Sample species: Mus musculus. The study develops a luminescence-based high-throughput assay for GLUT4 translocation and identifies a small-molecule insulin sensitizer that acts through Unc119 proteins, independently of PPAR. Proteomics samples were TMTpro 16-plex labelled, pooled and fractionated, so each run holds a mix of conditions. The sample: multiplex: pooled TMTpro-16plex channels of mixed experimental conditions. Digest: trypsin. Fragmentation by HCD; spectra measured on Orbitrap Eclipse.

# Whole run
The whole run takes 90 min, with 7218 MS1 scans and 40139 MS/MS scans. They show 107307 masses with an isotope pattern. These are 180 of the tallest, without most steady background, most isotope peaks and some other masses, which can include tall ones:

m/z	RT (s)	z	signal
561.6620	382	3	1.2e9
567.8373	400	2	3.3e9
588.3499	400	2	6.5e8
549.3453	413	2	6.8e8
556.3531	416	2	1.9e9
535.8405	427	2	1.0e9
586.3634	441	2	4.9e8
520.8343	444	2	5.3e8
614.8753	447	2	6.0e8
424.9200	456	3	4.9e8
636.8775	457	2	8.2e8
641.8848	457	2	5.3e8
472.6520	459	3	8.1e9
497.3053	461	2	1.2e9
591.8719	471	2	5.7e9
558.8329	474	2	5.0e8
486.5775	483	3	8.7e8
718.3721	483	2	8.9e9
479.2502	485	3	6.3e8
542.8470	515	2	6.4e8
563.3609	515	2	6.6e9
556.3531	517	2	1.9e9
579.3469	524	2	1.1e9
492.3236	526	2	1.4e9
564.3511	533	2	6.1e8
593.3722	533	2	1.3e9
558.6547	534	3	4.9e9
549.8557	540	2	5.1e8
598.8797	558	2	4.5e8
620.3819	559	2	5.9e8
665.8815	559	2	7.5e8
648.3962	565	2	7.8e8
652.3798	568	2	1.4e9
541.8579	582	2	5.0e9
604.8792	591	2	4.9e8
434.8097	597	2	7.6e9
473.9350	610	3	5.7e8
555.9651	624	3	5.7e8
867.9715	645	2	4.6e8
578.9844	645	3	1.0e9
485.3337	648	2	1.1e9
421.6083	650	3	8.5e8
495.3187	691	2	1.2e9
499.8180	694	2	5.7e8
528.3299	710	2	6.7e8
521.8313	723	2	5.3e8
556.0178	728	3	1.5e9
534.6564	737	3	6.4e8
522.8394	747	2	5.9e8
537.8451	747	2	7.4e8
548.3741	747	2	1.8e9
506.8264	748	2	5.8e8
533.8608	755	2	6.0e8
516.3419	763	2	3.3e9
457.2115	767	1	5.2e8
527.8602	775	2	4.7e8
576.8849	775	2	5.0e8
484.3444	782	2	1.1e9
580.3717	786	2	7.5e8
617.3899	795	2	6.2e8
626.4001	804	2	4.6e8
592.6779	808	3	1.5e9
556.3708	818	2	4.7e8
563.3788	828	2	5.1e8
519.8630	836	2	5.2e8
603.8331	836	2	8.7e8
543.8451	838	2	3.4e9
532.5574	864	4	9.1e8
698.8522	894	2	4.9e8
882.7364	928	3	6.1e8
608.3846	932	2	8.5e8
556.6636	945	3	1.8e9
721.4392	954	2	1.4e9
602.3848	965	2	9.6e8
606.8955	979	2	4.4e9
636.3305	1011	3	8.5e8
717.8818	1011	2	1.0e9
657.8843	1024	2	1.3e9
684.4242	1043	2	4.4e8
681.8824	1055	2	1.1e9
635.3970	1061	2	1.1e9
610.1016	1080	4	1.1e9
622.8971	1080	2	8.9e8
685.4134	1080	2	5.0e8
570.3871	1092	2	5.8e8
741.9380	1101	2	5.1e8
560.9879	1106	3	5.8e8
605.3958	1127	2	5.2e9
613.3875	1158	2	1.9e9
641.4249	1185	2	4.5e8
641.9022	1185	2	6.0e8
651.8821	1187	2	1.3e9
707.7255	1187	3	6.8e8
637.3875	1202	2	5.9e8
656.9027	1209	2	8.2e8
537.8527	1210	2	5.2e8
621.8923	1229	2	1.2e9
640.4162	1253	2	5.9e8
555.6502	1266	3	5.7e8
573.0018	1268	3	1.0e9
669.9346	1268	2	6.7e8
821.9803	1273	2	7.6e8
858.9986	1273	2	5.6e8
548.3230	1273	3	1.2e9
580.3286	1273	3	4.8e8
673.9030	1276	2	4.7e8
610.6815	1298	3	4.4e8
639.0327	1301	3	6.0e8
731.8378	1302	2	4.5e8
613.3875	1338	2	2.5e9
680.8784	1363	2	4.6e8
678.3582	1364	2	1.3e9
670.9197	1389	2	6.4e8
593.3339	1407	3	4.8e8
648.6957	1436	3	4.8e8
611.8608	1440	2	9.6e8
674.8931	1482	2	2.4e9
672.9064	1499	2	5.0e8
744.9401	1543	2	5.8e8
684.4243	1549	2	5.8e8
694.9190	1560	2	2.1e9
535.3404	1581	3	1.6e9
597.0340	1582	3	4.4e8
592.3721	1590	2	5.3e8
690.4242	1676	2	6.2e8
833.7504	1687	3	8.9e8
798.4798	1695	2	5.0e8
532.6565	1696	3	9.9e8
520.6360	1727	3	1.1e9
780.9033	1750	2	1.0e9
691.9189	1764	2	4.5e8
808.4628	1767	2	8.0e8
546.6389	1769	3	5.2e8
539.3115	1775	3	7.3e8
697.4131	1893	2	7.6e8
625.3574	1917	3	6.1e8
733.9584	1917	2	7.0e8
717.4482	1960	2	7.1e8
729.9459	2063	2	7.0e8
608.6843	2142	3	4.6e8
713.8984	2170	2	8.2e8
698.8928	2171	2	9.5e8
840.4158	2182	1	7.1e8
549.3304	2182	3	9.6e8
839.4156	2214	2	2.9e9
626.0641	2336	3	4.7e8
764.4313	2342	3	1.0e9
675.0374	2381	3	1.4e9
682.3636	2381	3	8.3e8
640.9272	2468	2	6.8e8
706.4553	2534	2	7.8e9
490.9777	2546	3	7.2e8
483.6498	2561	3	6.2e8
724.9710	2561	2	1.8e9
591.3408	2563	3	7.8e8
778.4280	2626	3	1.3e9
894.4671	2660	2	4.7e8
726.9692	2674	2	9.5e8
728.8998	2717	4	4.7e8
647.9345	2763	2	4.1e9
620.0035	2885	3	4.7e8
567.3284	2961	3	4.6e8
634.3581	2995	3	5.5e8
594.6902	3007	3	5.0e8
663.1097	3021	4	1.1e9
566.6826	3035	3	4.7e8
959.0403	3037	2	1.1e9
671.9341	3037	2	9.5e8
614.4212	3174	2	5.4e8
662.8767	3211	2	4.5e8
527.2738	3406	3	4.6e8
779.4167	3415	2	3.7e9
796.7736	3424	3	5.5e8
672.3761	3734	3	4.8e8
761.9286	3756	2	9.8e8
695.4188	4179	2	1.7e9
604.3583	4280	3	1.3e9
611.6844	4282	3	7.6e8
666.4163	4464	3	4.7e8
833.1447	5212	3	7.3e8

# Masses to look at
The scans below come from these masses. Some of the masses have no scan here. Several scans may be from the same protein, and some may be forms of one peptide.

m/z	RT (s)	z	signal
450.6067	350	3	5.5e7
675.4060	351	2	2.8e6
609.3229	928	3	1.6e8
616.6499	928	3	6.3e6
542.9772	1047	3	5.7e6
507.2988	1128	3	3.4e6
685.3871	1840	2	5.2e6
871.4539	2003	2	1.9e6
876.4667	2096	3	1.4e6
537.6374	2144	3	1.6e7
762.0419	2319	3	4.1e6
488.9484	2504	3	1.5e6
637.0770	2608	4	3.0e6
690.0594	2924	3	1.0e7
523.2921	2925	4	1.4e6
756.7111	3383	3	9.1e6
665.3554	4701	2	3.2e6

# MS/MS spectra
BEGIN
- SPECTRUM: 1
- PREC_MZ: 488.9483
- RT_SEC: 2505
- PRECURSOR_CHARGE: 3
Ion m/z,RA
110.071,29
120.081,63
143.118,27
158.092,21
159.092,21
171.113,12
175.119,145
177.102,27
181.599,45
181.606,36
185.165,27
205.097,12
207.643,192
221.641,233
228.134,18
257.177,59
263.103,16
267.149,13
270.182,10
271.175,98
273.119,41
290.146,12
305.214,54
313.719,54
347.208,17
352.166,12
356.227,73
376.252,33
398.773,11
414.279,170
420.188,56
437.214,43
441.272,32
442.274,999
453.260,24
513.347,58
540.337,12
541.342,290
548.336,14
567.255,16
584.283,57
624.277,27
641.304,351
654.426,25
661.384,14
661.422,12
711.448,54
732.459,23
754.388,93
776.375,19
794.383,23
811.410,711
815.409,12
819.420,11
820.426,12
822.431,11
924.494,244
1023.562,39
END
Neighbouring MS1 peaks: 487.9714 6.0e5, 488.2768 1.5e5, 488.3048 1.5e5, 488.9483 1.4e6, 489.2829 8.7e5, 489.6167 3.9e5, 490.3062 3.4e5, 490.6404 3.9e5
Ranked matches:
- [TMTpro]-HVIGIGFFDR	secure
Marked peaks: 175.119 -> y1, 290.146 -> y2, 437.214 -> y3, 584.283 -> y4, 641.304 -> y5, 754.388 -> y6, 811.410 -> y7, 924.494 -> y8, 1023.562 -> y9, 442.274 -> b1, 221.641 -> b1^2, 541.342 -> b2, 271.175 -> b2^2, 654.426 -> b3, 711.448 -> b4, 356.227 -> b4^2, 158.092 -> y1-17, 273.119 -> y2-17, 420.188 -> y3-17, 567.255 -> y4-17, 624.277 -> y5-17, 794.383 -> y7-17, 414.279 -> a1, 513.347 -> a2, 143.118 -> internal IG-28, 171.113 -> internal IG, 177.102 -> internal GF-28, 205.097 -> internal GF, 228.134 -> internal GIG, 263.103 -> internal FD, 270.182 -> internal VIG, 352.166 -> internal GFF, 110.071 -> imm. H, 120.081 -> imm. F, 305.214 -> whole tag

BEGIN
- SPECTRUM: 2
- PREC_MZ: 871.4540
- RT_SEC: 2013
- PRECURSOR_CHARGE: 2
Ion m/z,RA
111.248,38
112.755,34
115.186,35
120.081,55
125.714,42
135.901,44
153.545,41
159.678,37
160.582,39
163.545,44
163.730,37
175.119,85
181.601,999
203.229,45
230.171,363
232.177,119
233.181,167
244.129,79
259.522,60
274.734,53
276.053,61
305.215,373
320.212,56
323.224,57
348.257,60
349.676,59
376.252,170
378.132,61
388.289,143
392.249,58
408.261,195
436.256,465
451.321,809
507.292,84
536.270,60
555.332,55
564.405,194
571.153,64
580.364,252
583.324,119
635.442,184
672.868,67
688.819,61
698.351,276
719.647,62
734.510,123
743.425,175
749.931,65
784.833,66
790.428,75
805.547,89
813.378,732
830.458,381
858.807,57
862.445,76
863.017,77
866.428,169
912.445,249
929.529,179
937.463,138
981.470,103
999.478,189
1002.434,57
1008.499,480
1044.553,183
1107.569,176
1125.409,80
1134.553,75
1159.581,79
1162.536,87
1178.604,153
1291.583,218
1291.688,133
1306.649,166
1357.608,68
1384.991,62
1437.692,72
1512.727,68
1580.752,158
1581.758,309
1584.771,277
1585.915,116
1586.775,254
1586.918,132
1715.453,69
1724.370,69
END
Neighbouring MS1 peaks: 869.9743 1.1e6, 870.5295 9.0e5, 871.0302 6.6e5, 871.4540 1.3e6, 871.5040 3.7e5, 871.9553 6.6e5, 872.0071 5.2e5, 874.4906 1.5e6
Ranked matches:
- [TMTpro]-MFDDVSYEK[TMTpro]	secure
Marked peaks: 451.321 -> y1, 580.364 -> y2, 743.425 -> y3, 830.458 -> y4, 929.529 -> y5, 1044.553 -> y6, 1159.581 -> y7, 1306.649 -> y8, 436.256 -> b1, 583.324 -> b2, 698.351 -> b3, 813.378 -> b4, 912.445 -> b5, 999.478 -> b6, 1162.536 -> b7, 1291.583 -> b8, 981.470 -> b6-18, 408.261 -> a1, 555.332 -> a2, 1134.553 -> a7, 862.445 -> prec-18^2, 378.132 -> internal FDD, 120.081 -> imm. F, 305.215 -> whole tag

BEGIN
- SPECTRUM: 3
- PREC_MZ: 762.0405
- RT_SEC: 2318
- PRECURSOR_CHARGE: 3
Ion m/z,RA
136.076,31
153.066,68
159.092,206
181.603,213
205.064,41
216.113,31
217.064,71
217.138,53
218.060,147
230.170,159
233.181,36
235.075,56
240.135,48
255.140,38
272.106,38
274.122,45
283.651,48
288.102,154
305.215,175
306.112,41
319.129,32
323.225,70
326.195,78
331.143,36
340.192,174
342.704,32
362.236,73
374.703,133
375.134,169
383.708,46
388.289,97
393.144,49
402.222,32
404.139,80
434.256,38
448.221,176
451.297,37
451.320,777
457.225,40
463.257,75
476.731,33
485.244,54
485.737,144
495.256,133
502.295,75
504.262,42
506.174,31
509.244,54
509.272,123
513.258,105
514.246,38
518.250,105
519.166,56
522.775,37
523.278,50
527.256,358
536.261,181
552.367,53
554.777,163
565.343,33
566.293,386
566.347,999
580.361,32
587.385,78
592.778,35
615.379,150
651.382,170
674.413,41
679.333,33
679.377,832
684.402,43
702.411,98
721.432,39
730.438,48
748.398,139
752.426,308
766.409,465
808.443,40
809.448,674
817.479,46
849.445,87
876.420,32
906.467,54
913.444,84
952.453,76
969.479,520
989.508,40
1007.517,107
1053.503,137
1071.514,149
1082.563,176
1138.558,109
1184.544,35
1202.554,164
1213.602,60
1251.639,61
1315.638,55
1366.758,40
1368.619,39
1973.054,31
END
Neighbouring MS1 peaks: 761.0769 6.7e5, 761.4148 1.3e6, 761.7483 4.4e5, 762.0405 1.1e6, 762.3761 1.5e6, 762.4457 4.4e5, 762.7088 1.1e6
Ranked matches:
- [TMTpro]-GM[Oxidation]GLSM[Oxidation]GTMIC[Carbamidomethyl]GWDK[TMTpro]	secure
Marked peaks: 451.320 -> y1, 566.347 -> y2, 752.426 -> y3, 809.448 -> y4, 969.479 -> y5, 485.244 -> y5^2, 1082.563 -> y6, 1213.602 -> y7, 362.236 -> b1, 509.272 -> b2, 566.293 -> b3, 679.377 -> b4, 766.409 -> b5, 913.444 -> b6, 1071.514 -> b8, 1202.554 -> b9, 1315.638 -> b10, 476.731 -> y5-17^2, 502.295 -> b3-64, 615.379 -> b4-64, 702.411 -> b5-64, 748.398 -> b5-18, 849.445 -> b6-64, 906.467 -> b7-64, 952.453 -> b7-18, 1007.517 -> b8-64, 1053.503 -> b8-18, 1138.558 -> b9-64, 1184.544 -> b9-18, 1251.639 -> b10-64, 651.382 -> a4, 205.064 -> internal M[Oxidation]G, 217.064 -> internal SM[Oxidation]-18, 218.060 -> internal C[Carbamidomethyl]G, 235.075 -> internal SM[Oxidation], 274.122 -> internal IC[Carbamidomethyl], 288.102 -> internal M[Oxidation]GT-18, 306.112 -> internal M[Oxidation]GT, 331.143 -> internal IC[Carbamidomethyl]G, 393.144 -> internal SM[Oxidation]GT, 404.139 -> internal C[Carbamidomethyl]GW, 519.166 -> internal C[Carbamidomethyl]GWD, 159.092 -> imm. W, 305.215 -> whole tag

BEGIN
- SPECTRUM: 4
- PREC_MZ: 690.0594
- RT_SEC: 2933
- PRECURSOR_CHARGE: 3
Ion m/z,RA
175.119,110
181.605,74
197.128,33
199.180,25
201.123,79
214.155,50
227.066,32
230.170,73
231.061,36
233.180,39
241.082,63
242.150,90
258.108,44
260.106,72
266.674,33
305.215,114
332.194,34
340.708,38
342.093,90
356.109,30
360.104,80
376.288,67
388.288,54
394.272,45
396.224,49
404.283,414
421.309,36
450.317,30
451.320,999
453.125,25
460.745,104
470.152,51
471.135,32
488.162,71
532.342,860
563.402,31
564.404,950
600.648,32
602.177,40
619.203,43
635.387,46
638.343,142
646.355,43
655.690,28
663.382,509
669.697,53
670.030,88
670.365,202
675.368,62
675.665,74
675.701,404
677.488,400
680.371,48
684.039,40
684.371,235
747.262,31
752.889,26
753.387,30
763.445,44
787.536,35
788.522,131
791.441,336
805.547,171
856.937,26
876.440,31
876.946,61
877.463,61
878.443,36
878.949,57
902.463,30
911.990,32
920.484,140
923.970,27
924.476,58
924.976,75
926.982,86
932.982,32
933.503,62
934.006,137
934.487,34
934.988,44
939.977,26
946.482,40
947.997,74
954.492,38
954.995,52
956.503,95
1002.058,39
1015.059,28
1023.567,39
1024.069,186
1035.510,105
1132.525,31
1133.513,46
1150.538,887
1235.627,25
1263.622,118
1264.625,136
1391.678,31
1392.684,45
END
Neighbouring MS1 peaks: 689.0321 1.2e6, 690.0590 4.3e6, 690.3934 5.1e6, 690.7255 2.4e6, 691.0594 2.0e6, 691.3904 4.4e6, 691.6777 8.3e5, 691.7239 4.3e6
Ranked matches:
- [TMTpro]-VQMQEDDIQLLK[TMTpro]	secure
Marked peaks: 451.320 -> y1, 564.404 -> y2, 677.488 -> y3, 805.547 -> y4, 404.283 -> b1, 532.342 -> b2, 663.382 -> b3, 791.441 -> b4, 920.484 -> b5, 1035.510 -> b6, 1150.538 -> b7, 1263.622 -> b8, 1391.678 -> b9, 787.536 -> y4-18, 788.522 -> y4-17, 646.355 -> b3-17, 1132.525 -> b7-18, 1133.513 -> b7-17, 376.288 -> a1, 635.387 -> a3, 763.445 -> a4, 1235.627 -> a8, 214.155 -> internal IQ-28, 231.061 -> internal DD, 242.150 -> internal IQ, 258.108 -> internal QE, 260.106 -> internal QM, 342.093 -> internal EDD-18, 360.104 -> internal EDD, 488.162 -> internal QEDD, 305.215 -> whole tag, 1264.625 -> b8 M+1, 1392.684 -> b9 M+1

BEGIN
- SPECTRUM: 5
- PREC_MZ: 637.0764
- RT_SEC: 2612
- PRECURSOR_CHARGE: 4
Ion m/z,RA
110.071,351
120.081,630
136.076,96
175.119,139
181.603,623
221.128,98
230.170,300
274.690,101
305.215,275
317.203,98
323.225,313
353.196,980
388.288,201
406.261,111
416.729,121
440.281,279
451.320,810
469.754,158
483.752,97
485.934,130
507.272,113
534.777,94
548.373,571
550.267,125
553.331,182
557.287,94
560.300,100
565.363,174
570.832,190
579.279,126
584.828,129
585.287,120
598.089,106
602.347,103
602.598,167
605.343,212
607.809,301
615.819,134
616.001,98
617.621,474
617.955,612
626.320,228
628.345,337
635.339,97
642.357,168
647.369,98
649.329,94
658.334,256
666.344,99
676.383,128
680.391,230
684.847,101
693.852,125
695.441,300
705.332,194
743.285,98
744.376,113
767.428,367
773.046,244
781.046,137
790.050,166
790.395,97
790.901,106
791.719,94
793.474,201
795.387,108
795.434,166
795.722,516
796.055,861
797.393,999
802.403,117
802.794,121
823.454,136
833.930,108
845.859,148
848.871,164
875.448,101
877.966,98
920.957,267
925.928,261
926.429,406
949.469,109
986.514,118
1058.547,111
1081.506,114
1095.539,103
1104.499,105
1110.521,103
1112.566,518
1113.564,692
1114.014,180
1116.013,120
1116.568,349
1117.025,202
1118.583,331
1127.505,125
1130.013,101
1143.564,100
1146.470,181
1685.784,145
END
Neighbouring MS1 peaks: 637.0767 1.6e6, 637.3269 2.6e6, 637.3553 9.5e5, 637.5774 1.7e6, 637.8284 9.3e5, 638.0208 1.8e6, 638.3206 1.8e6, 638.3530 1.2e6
Ranked matches:
- [TMTpro]-REDGGFTFTATPEDFPK[TMTpro] plus a sodium ion in place of a proton (+21.982 Da), site not determined	favoured
- [TMTpro]-REDGGFFTTATPEDFPK[TMTpro] + a sodium ion in place of a proton (+21.982 Da) (site open)	outside chance
Two adjacent residues could be the other way round.
Marked peaks (first sequence): 451.320 -> y1, 548.373 -> y2, 274.690 -> y2^2, 695.441 -> y3, 416.729 -> y4^2, 1058.547 -> y6, 615.819 -> y8^2, 666.344 -> y9^2, 790.395 -> y11^2, 920.957 -> y14^2, 353.196 -> b3^2, 483.752 -> b6^2, 607.809 -> b8^2, 658.334 -> b9^2, 693.852 -> b10^2, 744.376 -> b11^2, 925.928 -> b14^2, 802.403 -> b5-17, 949.469 -> b6-17, 649.329 -> b9-18^2, 684.847 -> b10-18^2, 120.081 -> imm. F, 305.215 -> whole tag, 790.901 -> y11^2 M+1, 926.429 -> b14^2 M+1

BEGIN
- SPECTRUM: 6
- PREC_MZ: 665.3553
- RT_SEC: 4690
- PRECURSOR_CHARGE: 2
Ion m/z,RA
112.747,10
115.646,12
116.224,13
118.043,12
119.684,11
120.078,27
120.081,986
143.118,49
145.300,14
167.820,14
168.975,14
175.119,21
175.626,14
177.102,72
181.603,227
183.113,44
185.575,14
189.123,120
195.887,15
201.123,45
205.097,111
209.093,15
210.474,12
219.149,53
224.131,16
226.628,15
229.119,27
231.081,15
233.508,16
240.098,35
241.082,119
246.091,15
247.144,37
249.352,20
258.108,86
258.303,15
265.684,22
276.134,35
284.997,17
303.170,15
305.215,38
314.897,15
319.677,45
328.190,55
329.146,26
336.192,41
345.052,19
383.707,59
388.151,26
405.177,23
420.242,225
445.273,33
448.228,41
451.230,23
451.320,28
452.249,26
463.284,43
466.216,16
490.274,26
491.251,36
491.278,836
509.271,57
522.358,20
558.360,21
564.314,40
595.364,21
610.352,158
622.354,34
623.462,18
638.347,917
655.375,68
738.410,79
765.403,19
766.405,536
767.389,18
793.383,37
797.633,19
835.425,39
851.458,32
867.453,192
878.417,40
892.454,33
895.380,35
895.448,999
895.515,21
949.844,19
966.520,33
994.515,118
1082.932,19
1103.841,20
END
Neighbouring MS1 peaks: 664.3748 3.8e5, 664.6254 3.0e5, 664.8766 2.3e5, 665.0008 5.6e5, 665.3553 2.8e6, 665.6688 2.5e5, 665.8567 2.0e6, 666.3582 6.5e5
Ranked matches:
- [TMTpro]-DAFQEVFGL	secure
Marked peaks: 189.123 -> y2, 336.192 -> y3, 420.242 -> b1, 491.278 -> b2, 638.347 -> b3, 766.405 -> b4, 895.448 -> b5, 994.515 -> b6, 892.454 -> y8-18, 878.417 -> b5-17, 463.284 -> a2, 610.352 -> a3, 738.410 -> a4, 867.453 -> a5, 966.520 -> a6, 177.102 -> internal FG-28, 201.123 -> internal EV-28, 205.097 -> internal FG, 219.149 -> internal VF-28, 229.119 -> internal EV, 240.098 -> internal QE-18, 247.144 -> internal VF, 258.108 -> internal QE, 276.134 -> internal FQ, 405.177 -> internal FQE, 120.081 -> imm. F, 305.215 -> whole tag

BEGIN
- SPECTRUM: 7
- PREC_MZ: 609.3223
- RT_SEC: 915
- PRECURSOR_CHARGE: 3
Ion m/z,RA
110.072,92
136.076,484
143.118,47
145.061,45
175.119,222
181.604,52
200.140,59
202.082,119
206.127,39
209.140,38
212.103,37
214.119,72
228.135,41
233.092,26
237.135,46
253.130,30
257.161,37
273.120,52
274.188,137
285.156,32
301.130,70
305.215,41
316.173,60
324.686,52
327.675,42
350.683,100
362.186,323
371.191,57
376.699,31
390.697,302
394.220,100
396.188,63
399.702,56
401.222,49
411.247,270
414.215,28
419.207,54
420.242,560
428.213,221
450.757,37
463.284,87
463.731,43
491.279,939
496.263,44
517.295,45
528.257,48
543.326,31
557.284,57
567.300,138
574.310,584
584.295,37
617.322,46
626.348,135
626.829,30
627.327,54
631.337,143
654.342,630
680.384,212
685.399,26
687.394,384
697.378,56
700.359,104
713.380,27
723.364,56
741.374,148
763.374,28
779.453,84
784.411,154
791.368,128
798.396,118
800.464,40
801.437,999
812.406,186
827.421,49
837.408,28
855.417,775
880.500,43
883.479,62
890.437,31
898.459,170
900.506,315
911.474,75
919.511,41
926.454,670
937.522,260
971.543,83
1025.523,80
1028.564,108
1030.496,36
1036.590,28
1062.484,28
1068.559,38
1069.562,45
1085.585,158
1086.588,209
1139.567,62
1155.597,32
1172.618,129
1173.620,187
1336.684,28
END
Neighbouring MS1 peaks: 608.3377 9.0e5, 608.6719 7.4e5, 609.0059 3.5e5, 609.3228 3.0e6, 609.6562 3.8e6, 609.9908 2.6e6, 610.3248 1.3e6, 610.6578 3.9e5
Ranked matches:
- [TMTpro]-DAYSGGAVNLYHVR	secure
Marked peaks: 175.119 -> y1, 274.188 -> y2, 411.247 -> y3, 206.127 -> y3^2, 574.310 -> y4, 687.394 -> y5, 801.437 -> y6, 401.222 -> y6^2, 900.506 -> y7, 450.757 -> y7^2, 971.543 -> y8, 1028.564 -> y9, 1085.585 -> y10, 1172.618 -> y11, 420.242 -> b1, 491.279 -> b2, 654.342 -> b3, 741.374 -> b4, 798.396 -> b5, 855.417 -> b6, 926.454 -> b7, 1025.523 -> b8, 1139.567 -> b9, 257.161 -> y2-17, 394.220 -> y3-17, 557.284 -> y4-17, 784.411 -> y6-17, 883.479 -> y7-17, 1068.559 -> y10-17, 1155.597 -> y11-17, 723.364 -> b4-18, 837.408 -> b6-18, 463.284 -> a2, 626.348 -> a3, 713.380 -> a4, 827.421 -> a6, 898.459 -> a7, 145.061 -> internal SG, 200.140 -> internal NL-28, 202.082 -> internal SGG, 209.140 -> internal HV-28, 214.119 -> internal VN, 228.135 -> internal NL, 237.135 -> internal HV, 273.120 -> internal SGGA, 285.156 -> internal AVN, 301.130 -> internal YH, 414.215 -> internal LYH, 528.257 -> internal NLYH, 110.072 -> imm. H, 136.076 -> imm. Y, 305.215 -> whole tag, 1069.562 -> y10-17 M+1, 1086.588 -> y10 M+1, 1173.620 -> y11 M+1

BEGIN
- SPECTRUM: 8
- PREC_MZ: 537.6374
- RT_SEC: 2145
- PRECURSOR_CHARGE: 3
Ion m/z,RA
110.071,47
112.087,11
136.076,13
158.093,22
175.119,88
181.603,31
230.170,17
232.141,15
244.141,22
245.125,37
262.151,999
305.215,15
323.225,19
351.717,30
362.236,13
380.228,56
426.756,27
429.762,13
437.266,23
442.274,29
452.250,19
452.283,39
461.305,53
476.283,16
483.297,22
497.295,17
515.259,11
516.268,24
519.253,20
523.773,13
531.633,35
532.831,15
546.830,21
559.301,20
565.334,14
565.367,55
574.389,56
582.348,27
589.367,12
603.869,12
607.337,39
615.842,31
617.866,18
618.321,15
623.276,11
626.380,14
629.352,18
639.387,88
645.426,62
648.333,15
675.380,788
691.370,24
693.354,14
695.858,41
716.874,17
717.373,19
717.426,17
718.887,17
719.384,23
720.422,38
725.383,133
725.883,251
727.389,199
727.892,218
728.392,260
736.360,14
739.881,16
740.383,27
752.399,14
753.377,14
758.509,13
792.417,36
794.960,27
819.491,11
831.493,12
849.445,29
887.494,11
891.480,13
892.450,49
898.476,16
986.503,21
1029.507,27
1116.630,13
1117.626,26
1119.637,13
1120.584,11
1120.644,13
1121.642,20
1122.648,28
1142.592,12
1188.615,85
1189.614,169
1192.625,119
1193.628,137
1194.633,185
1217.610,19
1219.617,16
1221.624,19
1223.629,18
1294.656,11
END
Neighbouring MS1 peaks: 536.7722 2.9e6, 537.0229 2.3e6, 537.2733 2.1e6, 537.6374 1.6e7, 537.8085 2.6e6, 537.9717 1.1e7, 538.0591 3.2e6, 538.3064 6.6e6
Ranked matches: no confident match

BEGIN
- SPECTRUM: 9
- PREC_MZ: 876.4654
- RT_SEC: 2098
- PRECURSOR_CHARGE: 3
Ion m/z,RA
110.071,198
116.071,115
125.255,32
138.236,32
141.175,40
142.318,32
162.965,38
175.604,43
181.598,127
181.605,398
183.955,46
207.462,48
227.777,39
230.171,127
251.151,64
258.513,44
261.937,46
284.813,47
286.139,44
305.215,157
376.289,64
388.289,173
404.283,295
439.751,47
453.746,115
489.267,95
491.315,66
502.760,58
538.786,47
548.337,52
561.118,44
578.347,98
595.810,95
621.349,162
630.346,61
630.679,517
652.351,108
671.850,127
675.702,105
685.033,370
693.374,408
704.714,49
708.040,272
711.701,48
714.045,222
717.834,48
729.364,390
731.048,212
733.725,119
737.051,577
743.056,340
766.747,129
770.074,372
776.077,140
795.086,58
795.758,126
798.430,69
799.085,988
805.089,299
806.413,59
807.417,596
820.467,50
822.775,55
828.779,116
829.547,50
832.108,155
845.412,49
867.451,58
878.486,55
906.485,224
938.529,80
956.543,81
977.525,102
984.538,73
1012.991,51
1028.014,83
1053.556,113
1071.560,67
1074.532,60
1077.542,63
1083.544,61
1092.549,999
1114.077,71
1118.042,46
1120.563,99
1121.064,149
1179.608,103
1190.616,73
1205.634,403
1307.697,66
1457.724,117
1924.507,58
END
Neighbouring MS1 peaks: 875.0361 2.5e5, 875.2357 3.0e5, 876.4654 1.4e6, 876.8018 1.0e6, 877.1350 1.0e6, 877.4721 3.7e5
Ranked matches:
- [TMTpro]-VSSDNVADLHDK[TMTpro]YSSVSVP	secure
Marked peaks: 116.071 -> y1, 404.283 -> b1, 491.315 -> b2, 578.347 -> b3, 693.374 -> b4, 807.417 -> b5, 906.485 -> b6, 977.525 -> b7, 1092.549 -> b8, 1205.634 -> b9, 671.850 -> b10^2, 1457.724 -> b11, 729.364 -> b11^2, 1114.077 -> b15^2, 1074.532 -> b8-18, 376.289 -> a1, 878.486 -> a6, 286.139 -> internal VAD, 798.430 -> internal DK[TMTpro]YS, 110.071 -> imm. H, 305.215 -> whole tag

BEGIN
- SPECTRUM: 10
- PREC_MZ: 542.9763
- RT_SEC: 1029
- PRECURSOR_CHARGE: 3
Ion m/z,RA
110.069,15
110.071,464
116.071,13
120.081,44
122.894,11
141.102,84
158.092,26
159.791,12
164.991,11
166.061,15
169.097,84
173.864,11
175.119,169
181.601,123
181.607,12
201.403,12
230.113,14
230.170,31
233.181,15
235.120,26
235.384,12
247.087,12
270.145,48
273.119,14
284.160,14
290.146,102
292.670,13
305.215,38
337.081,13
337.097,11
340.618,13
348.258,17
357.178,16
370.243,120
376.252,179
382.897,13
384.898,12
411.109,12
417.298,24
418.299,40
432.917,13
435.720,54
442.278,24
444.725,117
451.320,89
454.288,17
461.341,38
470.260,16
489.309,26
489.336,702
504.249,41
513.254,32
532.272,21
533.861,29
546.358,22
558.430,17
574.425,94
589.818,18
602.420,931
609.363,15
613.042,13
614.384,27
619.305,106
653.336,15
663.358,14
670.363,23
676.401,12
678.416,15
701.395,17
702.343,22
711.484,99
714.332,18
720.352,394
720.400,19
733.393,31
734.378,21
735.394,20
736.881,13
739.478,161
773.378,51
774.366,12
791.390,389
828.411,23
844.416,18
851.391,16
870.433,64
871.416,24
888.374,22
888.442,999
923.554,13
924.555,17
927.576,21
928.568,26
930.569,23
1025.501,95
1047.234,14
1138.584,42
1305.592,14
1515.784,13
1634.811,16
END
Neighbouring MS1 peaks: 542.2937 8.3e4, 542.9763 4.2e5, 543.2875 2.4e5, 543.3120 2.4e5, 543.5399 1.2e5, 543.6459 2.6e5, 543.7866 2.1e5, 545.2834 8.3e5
Ranked matches:
- [TMTpro]-ALIHPATSLEDR	secure
Marked peaks: 175.119 -> y1, 290.146 -> y2, 532.272 -> y4, 619.305 -> y5, 720.352 -> y6, 791.390 -> y7, 888.442 -> y8, 444.725 -> y8^2, 1025.501 -> y9, 513.254 -> y9^2, 1138.584 -> y10, 376.252 -> b1, 489.336 -> b2, 602.420 -> b3, 739.478 -> b4, 370.243 -> b4^2, 454.288 -> b6^2, 158.092 -> y1-17, 273.119 -> y2-17, 702.343 -> y6-18, 773.378 -> y7-18, 774.366 -> y7-17, 870.433 -> y8-18, 871.416 -> y8-17, 435.720 -> y8-18^2, 504.249 -> y9-18^2, 348.258 -> a1, 461.341 -> a2, 574.425 -> a3, 711.484 -> a4, 141.102 -> internal PA-28, 169.097 -> internal PA, 235.120 -> internal HP, 270.145 -> internal PAT, 357.178 -> internal PATS, 470.260 -> internal PATSL, 110.071 -> imm. H, 305.215 -> whole tag

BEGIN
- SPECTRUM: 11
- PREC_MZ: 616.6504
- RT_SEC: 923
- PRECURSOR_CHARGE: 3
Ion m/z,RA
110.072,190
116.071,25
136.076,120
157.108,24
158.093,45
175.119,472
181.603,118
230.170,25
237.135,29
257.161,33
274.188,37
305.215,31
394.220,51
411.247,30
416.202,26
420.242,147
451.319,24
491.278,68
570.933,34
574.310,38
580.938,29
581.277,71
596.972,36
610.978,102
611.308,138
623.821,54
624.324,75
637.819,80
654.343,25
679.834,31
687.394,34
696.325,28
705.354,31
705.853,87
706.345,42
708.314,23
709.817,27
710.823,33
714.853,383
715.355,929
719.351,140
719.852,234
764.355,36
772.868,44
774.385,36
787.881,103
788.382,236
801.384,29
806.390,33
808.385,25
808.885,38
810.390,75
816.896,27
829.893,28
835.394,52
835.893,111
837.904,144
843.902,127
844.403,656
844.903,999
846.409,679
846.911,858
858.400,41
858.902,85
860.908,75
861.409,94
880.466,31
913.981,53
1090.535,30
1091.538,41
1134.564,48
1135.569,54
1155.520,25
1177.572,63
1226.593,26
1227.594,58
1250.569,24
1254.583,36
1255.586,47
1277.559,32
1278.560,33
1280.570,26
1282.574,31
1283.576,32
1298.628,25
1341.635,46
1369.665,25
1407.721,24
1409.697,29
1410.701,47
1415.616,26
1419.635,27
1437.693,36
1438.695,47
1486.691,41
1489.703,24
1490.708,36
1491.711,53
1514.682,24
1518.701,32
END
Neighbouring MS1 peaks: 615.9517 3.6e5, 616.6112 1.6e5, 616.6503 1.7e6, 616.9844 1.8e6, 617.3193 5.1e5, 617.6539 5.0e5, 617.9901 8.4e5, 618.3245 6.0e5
Ranked matches: no peptide assigned

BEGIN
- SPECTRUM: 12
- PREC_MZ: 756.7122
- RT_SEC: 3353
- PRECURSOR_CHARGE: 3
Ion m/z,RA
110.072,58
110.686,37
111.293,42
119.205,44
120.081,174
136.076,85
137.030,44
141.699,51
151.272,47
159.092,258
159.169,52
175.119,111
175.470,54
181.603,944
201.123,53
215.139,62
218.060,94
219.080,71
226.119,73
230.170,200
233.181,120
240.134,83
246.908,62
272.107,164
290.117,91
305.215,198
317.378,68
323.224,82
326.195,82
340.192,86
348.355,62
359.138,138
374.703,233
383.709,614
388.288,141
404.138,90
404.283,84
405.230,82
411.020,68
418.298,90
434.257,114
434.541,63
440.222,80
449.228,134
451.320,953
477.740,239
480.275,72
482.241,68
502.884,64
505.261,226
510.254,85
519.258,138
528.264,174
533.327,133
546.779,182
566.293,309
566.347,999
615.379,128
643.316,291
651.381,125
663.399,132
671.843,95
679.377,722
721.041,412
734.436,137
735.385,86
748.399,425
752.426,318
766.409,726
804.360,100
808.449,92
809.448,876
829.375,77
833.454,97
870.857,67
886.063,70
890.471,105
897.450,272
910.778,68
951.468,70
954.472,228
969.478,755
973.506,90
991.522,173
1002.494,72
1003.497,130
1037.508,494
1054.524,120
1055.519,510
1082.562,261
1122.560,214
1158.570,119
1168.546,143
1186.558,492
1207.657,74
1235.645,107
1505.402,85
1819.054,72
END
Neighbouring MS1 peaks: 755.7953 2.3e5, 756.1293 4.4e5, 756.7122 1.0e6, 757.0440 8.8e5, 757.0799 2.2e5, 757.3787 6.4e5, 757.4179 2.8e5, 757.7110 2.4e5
Relative to scan 3, this peptide measures about 15.98 Da lighter. The peaks in common include scan 3's b4, b5, y1, y2, y3, y4, y5 and y6. Moved by the same mass: scan 3's b6 to 897.450, b8 to 1055.519, b9 to 1186.558.
Ranked matches:
- [TMTpro]-GM[Oxidation]GLSMGTMIC[Carbamidomethyl]GWDK[TMTpro]	secure
Marked peaks: 451.320 -> y1, 566.347 -> y2, 752.426 -> y3, 809.448 -> y4, 405.230 -> y4^2, 969.478 -> y5, 1082.562 -> y6, 566.293 -> b3, 679.377 -> b4, 766.409 -> b5, 897.450 -> b6, 954.472 -> b7, 1055.519 -> b8, 1186.558 -> b9, 951.468 -> y5-18, 615.379 -> b4-64, 748.399 -> b5-18, 833.454 -> b6-64, 890.471 -> b7-64, 991.522 -> b8-64, 1037.508 -> b8-18, 1122.560 -> b9-64, 1168.546 -> b9-18, 1235.645 -> b10-64, 651.381 -> a4, 1158.570 -> a9, 201.123 -> internal LS, 218.060 -> internal C[Carbamidomethyl]G, 219.080 -> internal SM, 272.107 -> internal MGT-18, 290.117 -> internal MGT, 359.138 -> internal GWD, 404.138 -> internal C[Carbamidomethyl]GW, 159.092 -> imm. W, 305.215 -> whole tag

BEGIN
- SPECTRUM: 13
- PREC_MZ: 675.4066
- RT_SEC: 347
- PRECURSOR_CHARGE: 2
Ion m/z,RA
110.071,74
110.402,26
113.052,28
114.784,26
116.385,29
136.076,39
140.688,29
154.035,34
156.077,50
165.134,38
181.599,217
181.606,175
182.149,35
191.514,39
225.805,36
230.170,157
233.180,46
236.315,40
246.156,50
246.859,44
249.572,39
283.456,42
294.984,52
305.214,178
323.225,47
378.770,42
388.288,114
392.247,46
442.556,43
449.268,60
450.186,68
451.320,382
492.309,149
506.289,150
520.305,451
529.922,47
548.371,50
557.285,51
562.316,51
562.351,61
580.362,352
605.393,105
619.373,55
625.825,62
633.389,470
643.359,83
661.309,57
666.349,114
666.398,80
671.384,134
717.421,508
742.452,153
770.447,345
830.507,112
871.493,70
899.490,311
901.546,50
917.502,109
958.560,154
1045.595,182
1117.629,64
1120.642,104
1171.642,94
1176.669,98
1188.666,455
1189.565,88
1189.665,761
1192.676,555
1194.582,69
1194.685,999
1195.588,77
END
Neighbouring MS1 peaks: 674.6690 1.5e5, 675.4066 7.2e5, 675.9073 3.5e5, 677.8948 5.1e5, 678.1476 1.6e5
Ranked matches:
- [TMTpro]-SGAIHEK[TMTpro]	secure
Marked peaks: 451.320 -> y1, 580.362 -> y2, 717.421 -> y3, 830.507 -> y4, 901.546 -> y5, 958.560 -> y6, 392.247 -> b1, 449.268 -> b2, 520.305 -> b3, 633.389 -> b4, 770.447 -> b5, 899.490 -> b6, 562.351 -> y2-18, 492.309 -> a3, 605.393 -> a4, 742.452 -> a5, 871.493 -> a6, 666.398 -> prec-18^2, 110.071 -> imm. H, 305.214 -> whole tag

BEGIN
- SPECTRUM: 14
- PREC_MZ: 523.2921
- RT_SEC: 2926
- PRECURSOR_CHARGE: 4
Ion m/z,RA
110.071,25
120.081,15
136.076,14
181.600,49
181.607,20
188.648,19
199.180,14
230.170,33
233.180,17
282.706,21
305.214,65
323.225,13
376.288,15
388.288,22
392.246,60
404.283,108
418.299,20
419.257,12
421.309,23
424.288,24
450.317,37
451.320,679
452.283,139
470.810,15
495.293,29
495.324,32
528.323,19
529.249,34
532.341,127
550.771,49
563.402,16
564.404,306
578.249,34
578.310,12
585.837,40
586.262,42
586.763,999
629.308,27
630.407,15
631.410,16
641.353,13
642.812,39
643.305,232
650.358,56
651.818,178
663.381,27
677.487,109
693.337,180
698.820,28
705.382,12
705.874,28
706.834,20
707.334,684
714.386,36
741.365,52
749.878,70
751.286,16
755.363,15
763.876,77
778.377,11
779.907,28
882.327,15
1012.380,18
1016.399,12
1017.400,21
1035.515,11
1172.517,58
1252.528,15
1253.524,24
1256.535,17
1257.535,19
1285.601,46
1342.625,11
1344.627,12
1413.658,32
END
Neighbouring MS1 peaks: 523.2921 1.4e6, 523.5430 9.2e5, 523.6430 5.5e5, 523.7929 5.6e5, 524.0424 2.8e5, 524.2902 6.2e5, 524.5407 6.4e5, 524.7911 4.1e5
Relative to scan 4, this peptide measures about 21.98 Da heavier. Recurring here: that scan's b1, b2, b3, b6, y1, y2 and y3. Shifted by that mass: scan 4's b7 to 1172.517, b8 to 1285.601, b9 to 1413.658.
Ranked matches:
- [TMTpro]-VQMQEDDIQLLK[TMTpro] plus a sodium ion in place of a proton (+21.982 Da), site not determined	probable
Marked peaks: 451.320 -> y1, 564.404 -> y2, 282.706 -> y2^2, 677.487 -> y3, 528.323 -> y6^2, 585.837 -> y7^2, 650.358 -> y8^2, 714.386 -> y9^2, 779.907 -> y10^2, 404.283 -> b1, 532.341 -> b2, 663.381 -> b3, 1035.515 -> b6, 1172.517 -> b7, 1285.601 -> b8, 1413.658 -> b9, 641.353 -> y8-18^2, 705.382 -> y9-18^2, 705.874 -> y9-17^2, 376.288 -> a1, 305.214 -> whole tag

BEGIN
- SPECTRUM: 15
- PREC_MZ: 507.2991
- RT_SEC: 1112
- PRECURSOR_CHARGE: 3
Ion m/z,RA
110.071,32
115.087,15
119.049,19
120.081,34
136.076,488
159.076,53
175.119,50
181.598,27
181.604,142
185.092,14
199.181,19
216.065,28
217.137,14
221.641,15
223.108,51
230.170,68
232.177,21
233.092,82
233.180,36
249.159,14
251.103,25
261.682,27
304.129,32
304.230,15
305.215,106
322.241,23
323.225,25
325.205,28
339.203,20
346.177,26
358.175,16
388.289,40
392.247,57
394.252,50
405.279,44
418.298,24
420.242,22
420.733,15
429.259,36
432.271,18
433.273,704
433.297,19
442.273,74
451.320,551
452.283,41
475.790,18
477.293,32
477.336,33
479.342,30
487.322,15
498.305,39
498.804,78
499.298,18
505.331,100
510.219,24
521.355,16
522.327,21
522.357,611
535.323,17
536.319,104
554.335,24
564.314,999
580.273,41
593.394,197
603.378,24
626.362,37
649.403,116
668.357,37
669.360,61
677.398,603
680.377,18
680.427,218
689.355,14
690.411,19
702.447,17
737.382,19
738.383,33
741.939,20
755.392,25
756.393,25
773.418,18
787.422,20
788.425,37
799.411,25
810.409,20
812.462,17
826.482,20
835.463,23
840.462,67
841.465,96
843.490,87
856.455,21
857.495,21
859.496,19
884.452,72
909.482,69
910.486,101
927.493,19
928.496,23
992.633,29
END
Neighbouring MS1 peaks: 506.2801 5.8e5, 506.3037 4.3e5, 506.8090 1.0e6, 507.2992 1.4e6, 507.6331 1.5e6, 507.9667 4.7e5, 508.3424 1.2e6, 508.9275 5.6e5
Ranked matches:
- [TMTpro]-QMIYSAAK[TMTpro]	secure
Marked peaks: 451.320 -> y1, 522.357 -> y2, 261.682 -> y2^2, 593.394 -> y3, 680.427 -> y4, 843.490 -> y5, 433.273 -> b1, 564.314 -> b2, 677.398 -> b3, 840.462 -> b4, 927.493 -> b5, 505.331 -> y2-17, 909.482 -> b5-18, 405.279 -> a1, 536.319 -> a2, 649.403 -> a3, 812.462 -> a4, 159.076 -> internal SA, 223.108 -> internal YS-28, 233.092 -> internal YS-18, 251.103 -> internal YS, 136.076 -> imm. Y, 305.215 -> whole tag

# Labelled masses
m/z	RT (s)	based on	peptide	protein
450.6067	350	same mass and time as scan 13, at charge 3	[TMTpro]-SGAIHEK[TMTpro]	Prrc1
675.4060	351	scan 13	[TMTpro]-SGAIHEK[TMTpro]	Prrc1
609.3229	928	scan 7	[TMTpro]-DAYSGGAVNLYHVR	Psmb5
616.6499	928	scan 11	unknown	-
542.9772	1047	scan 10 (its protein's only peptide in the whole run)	[TMTpro]-ALIHPATSLEDR	Samd4a (rests on one peptide)
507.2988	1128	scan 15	[TMTpro]-QMIYSAAK[TMTpro]	Prrc1
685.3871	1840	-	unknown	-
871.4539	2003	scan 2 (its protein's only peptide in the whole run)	[TMTpro]-MFDDVSYEK[TMTpro]	Erap1 (rests on one peptide)
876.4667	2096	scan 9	[TMTpro]-VSSDNVADLHDK[TMTpro]YSSVSVP	Psmb5
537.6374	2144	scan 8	unknown	-
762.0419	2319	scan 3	[TMTpro]-GM[Oxidation]GLSM[Oxidation]GTMIC[Carbamidomethyl]GWDK[TMTpro]	Psmb5
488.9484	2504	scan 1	[TMTpro]-HVIGIGFFDR	Eml1
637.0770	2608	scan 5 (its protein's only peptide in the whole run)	[TMTpro]-REDGGFTFTATPEDFPK[TMTpro] plus a sodium ion in place of a proton (+21.982 Da), site not determined (uncertain)	Tbl2, if the peptide is right (rests on one peptide)
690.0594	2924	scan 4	[TMTpro]-VQMQEDDIQLLK[TMTpro]	Eml1
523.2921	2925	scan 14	[TMTpro]-VQMQEDDIQLLK[TMTpro], carrying a sodium ion in place of a proton (+21.982 Da) at an undetermined site	Eml1
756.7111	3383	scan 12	[TMTpro]-GM[Oxidation]GLSMGTMIC[Carbamidomethyl]GWDK[TMTpro]	Psmb5
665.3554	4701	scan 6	[TMTpro]-DAFQEVFGL	Prrc1

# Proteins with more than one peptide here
- Scans 1, 4 and 14: 2 peptides of Echinoderm microtubule-associated protein-like 1 (Eml1, Q05BC3). These scans cover residues 45-56 and 316-325 of its 814 residues.
- Scans 3, 7, 9 and 12: 3 peptides of Proteasome subunit beta type-5 (Psmb5, O55234). These scans cover residues 151-165, 226-239 and 246-264 of its 264 residues.
- Scans 6, 13 and 15: 3 peptides of Protein PRRC1 (Prrc1, Q3UPH1). These scans cover residues 273-281, 317-323 and 421-428 of its 443 residues.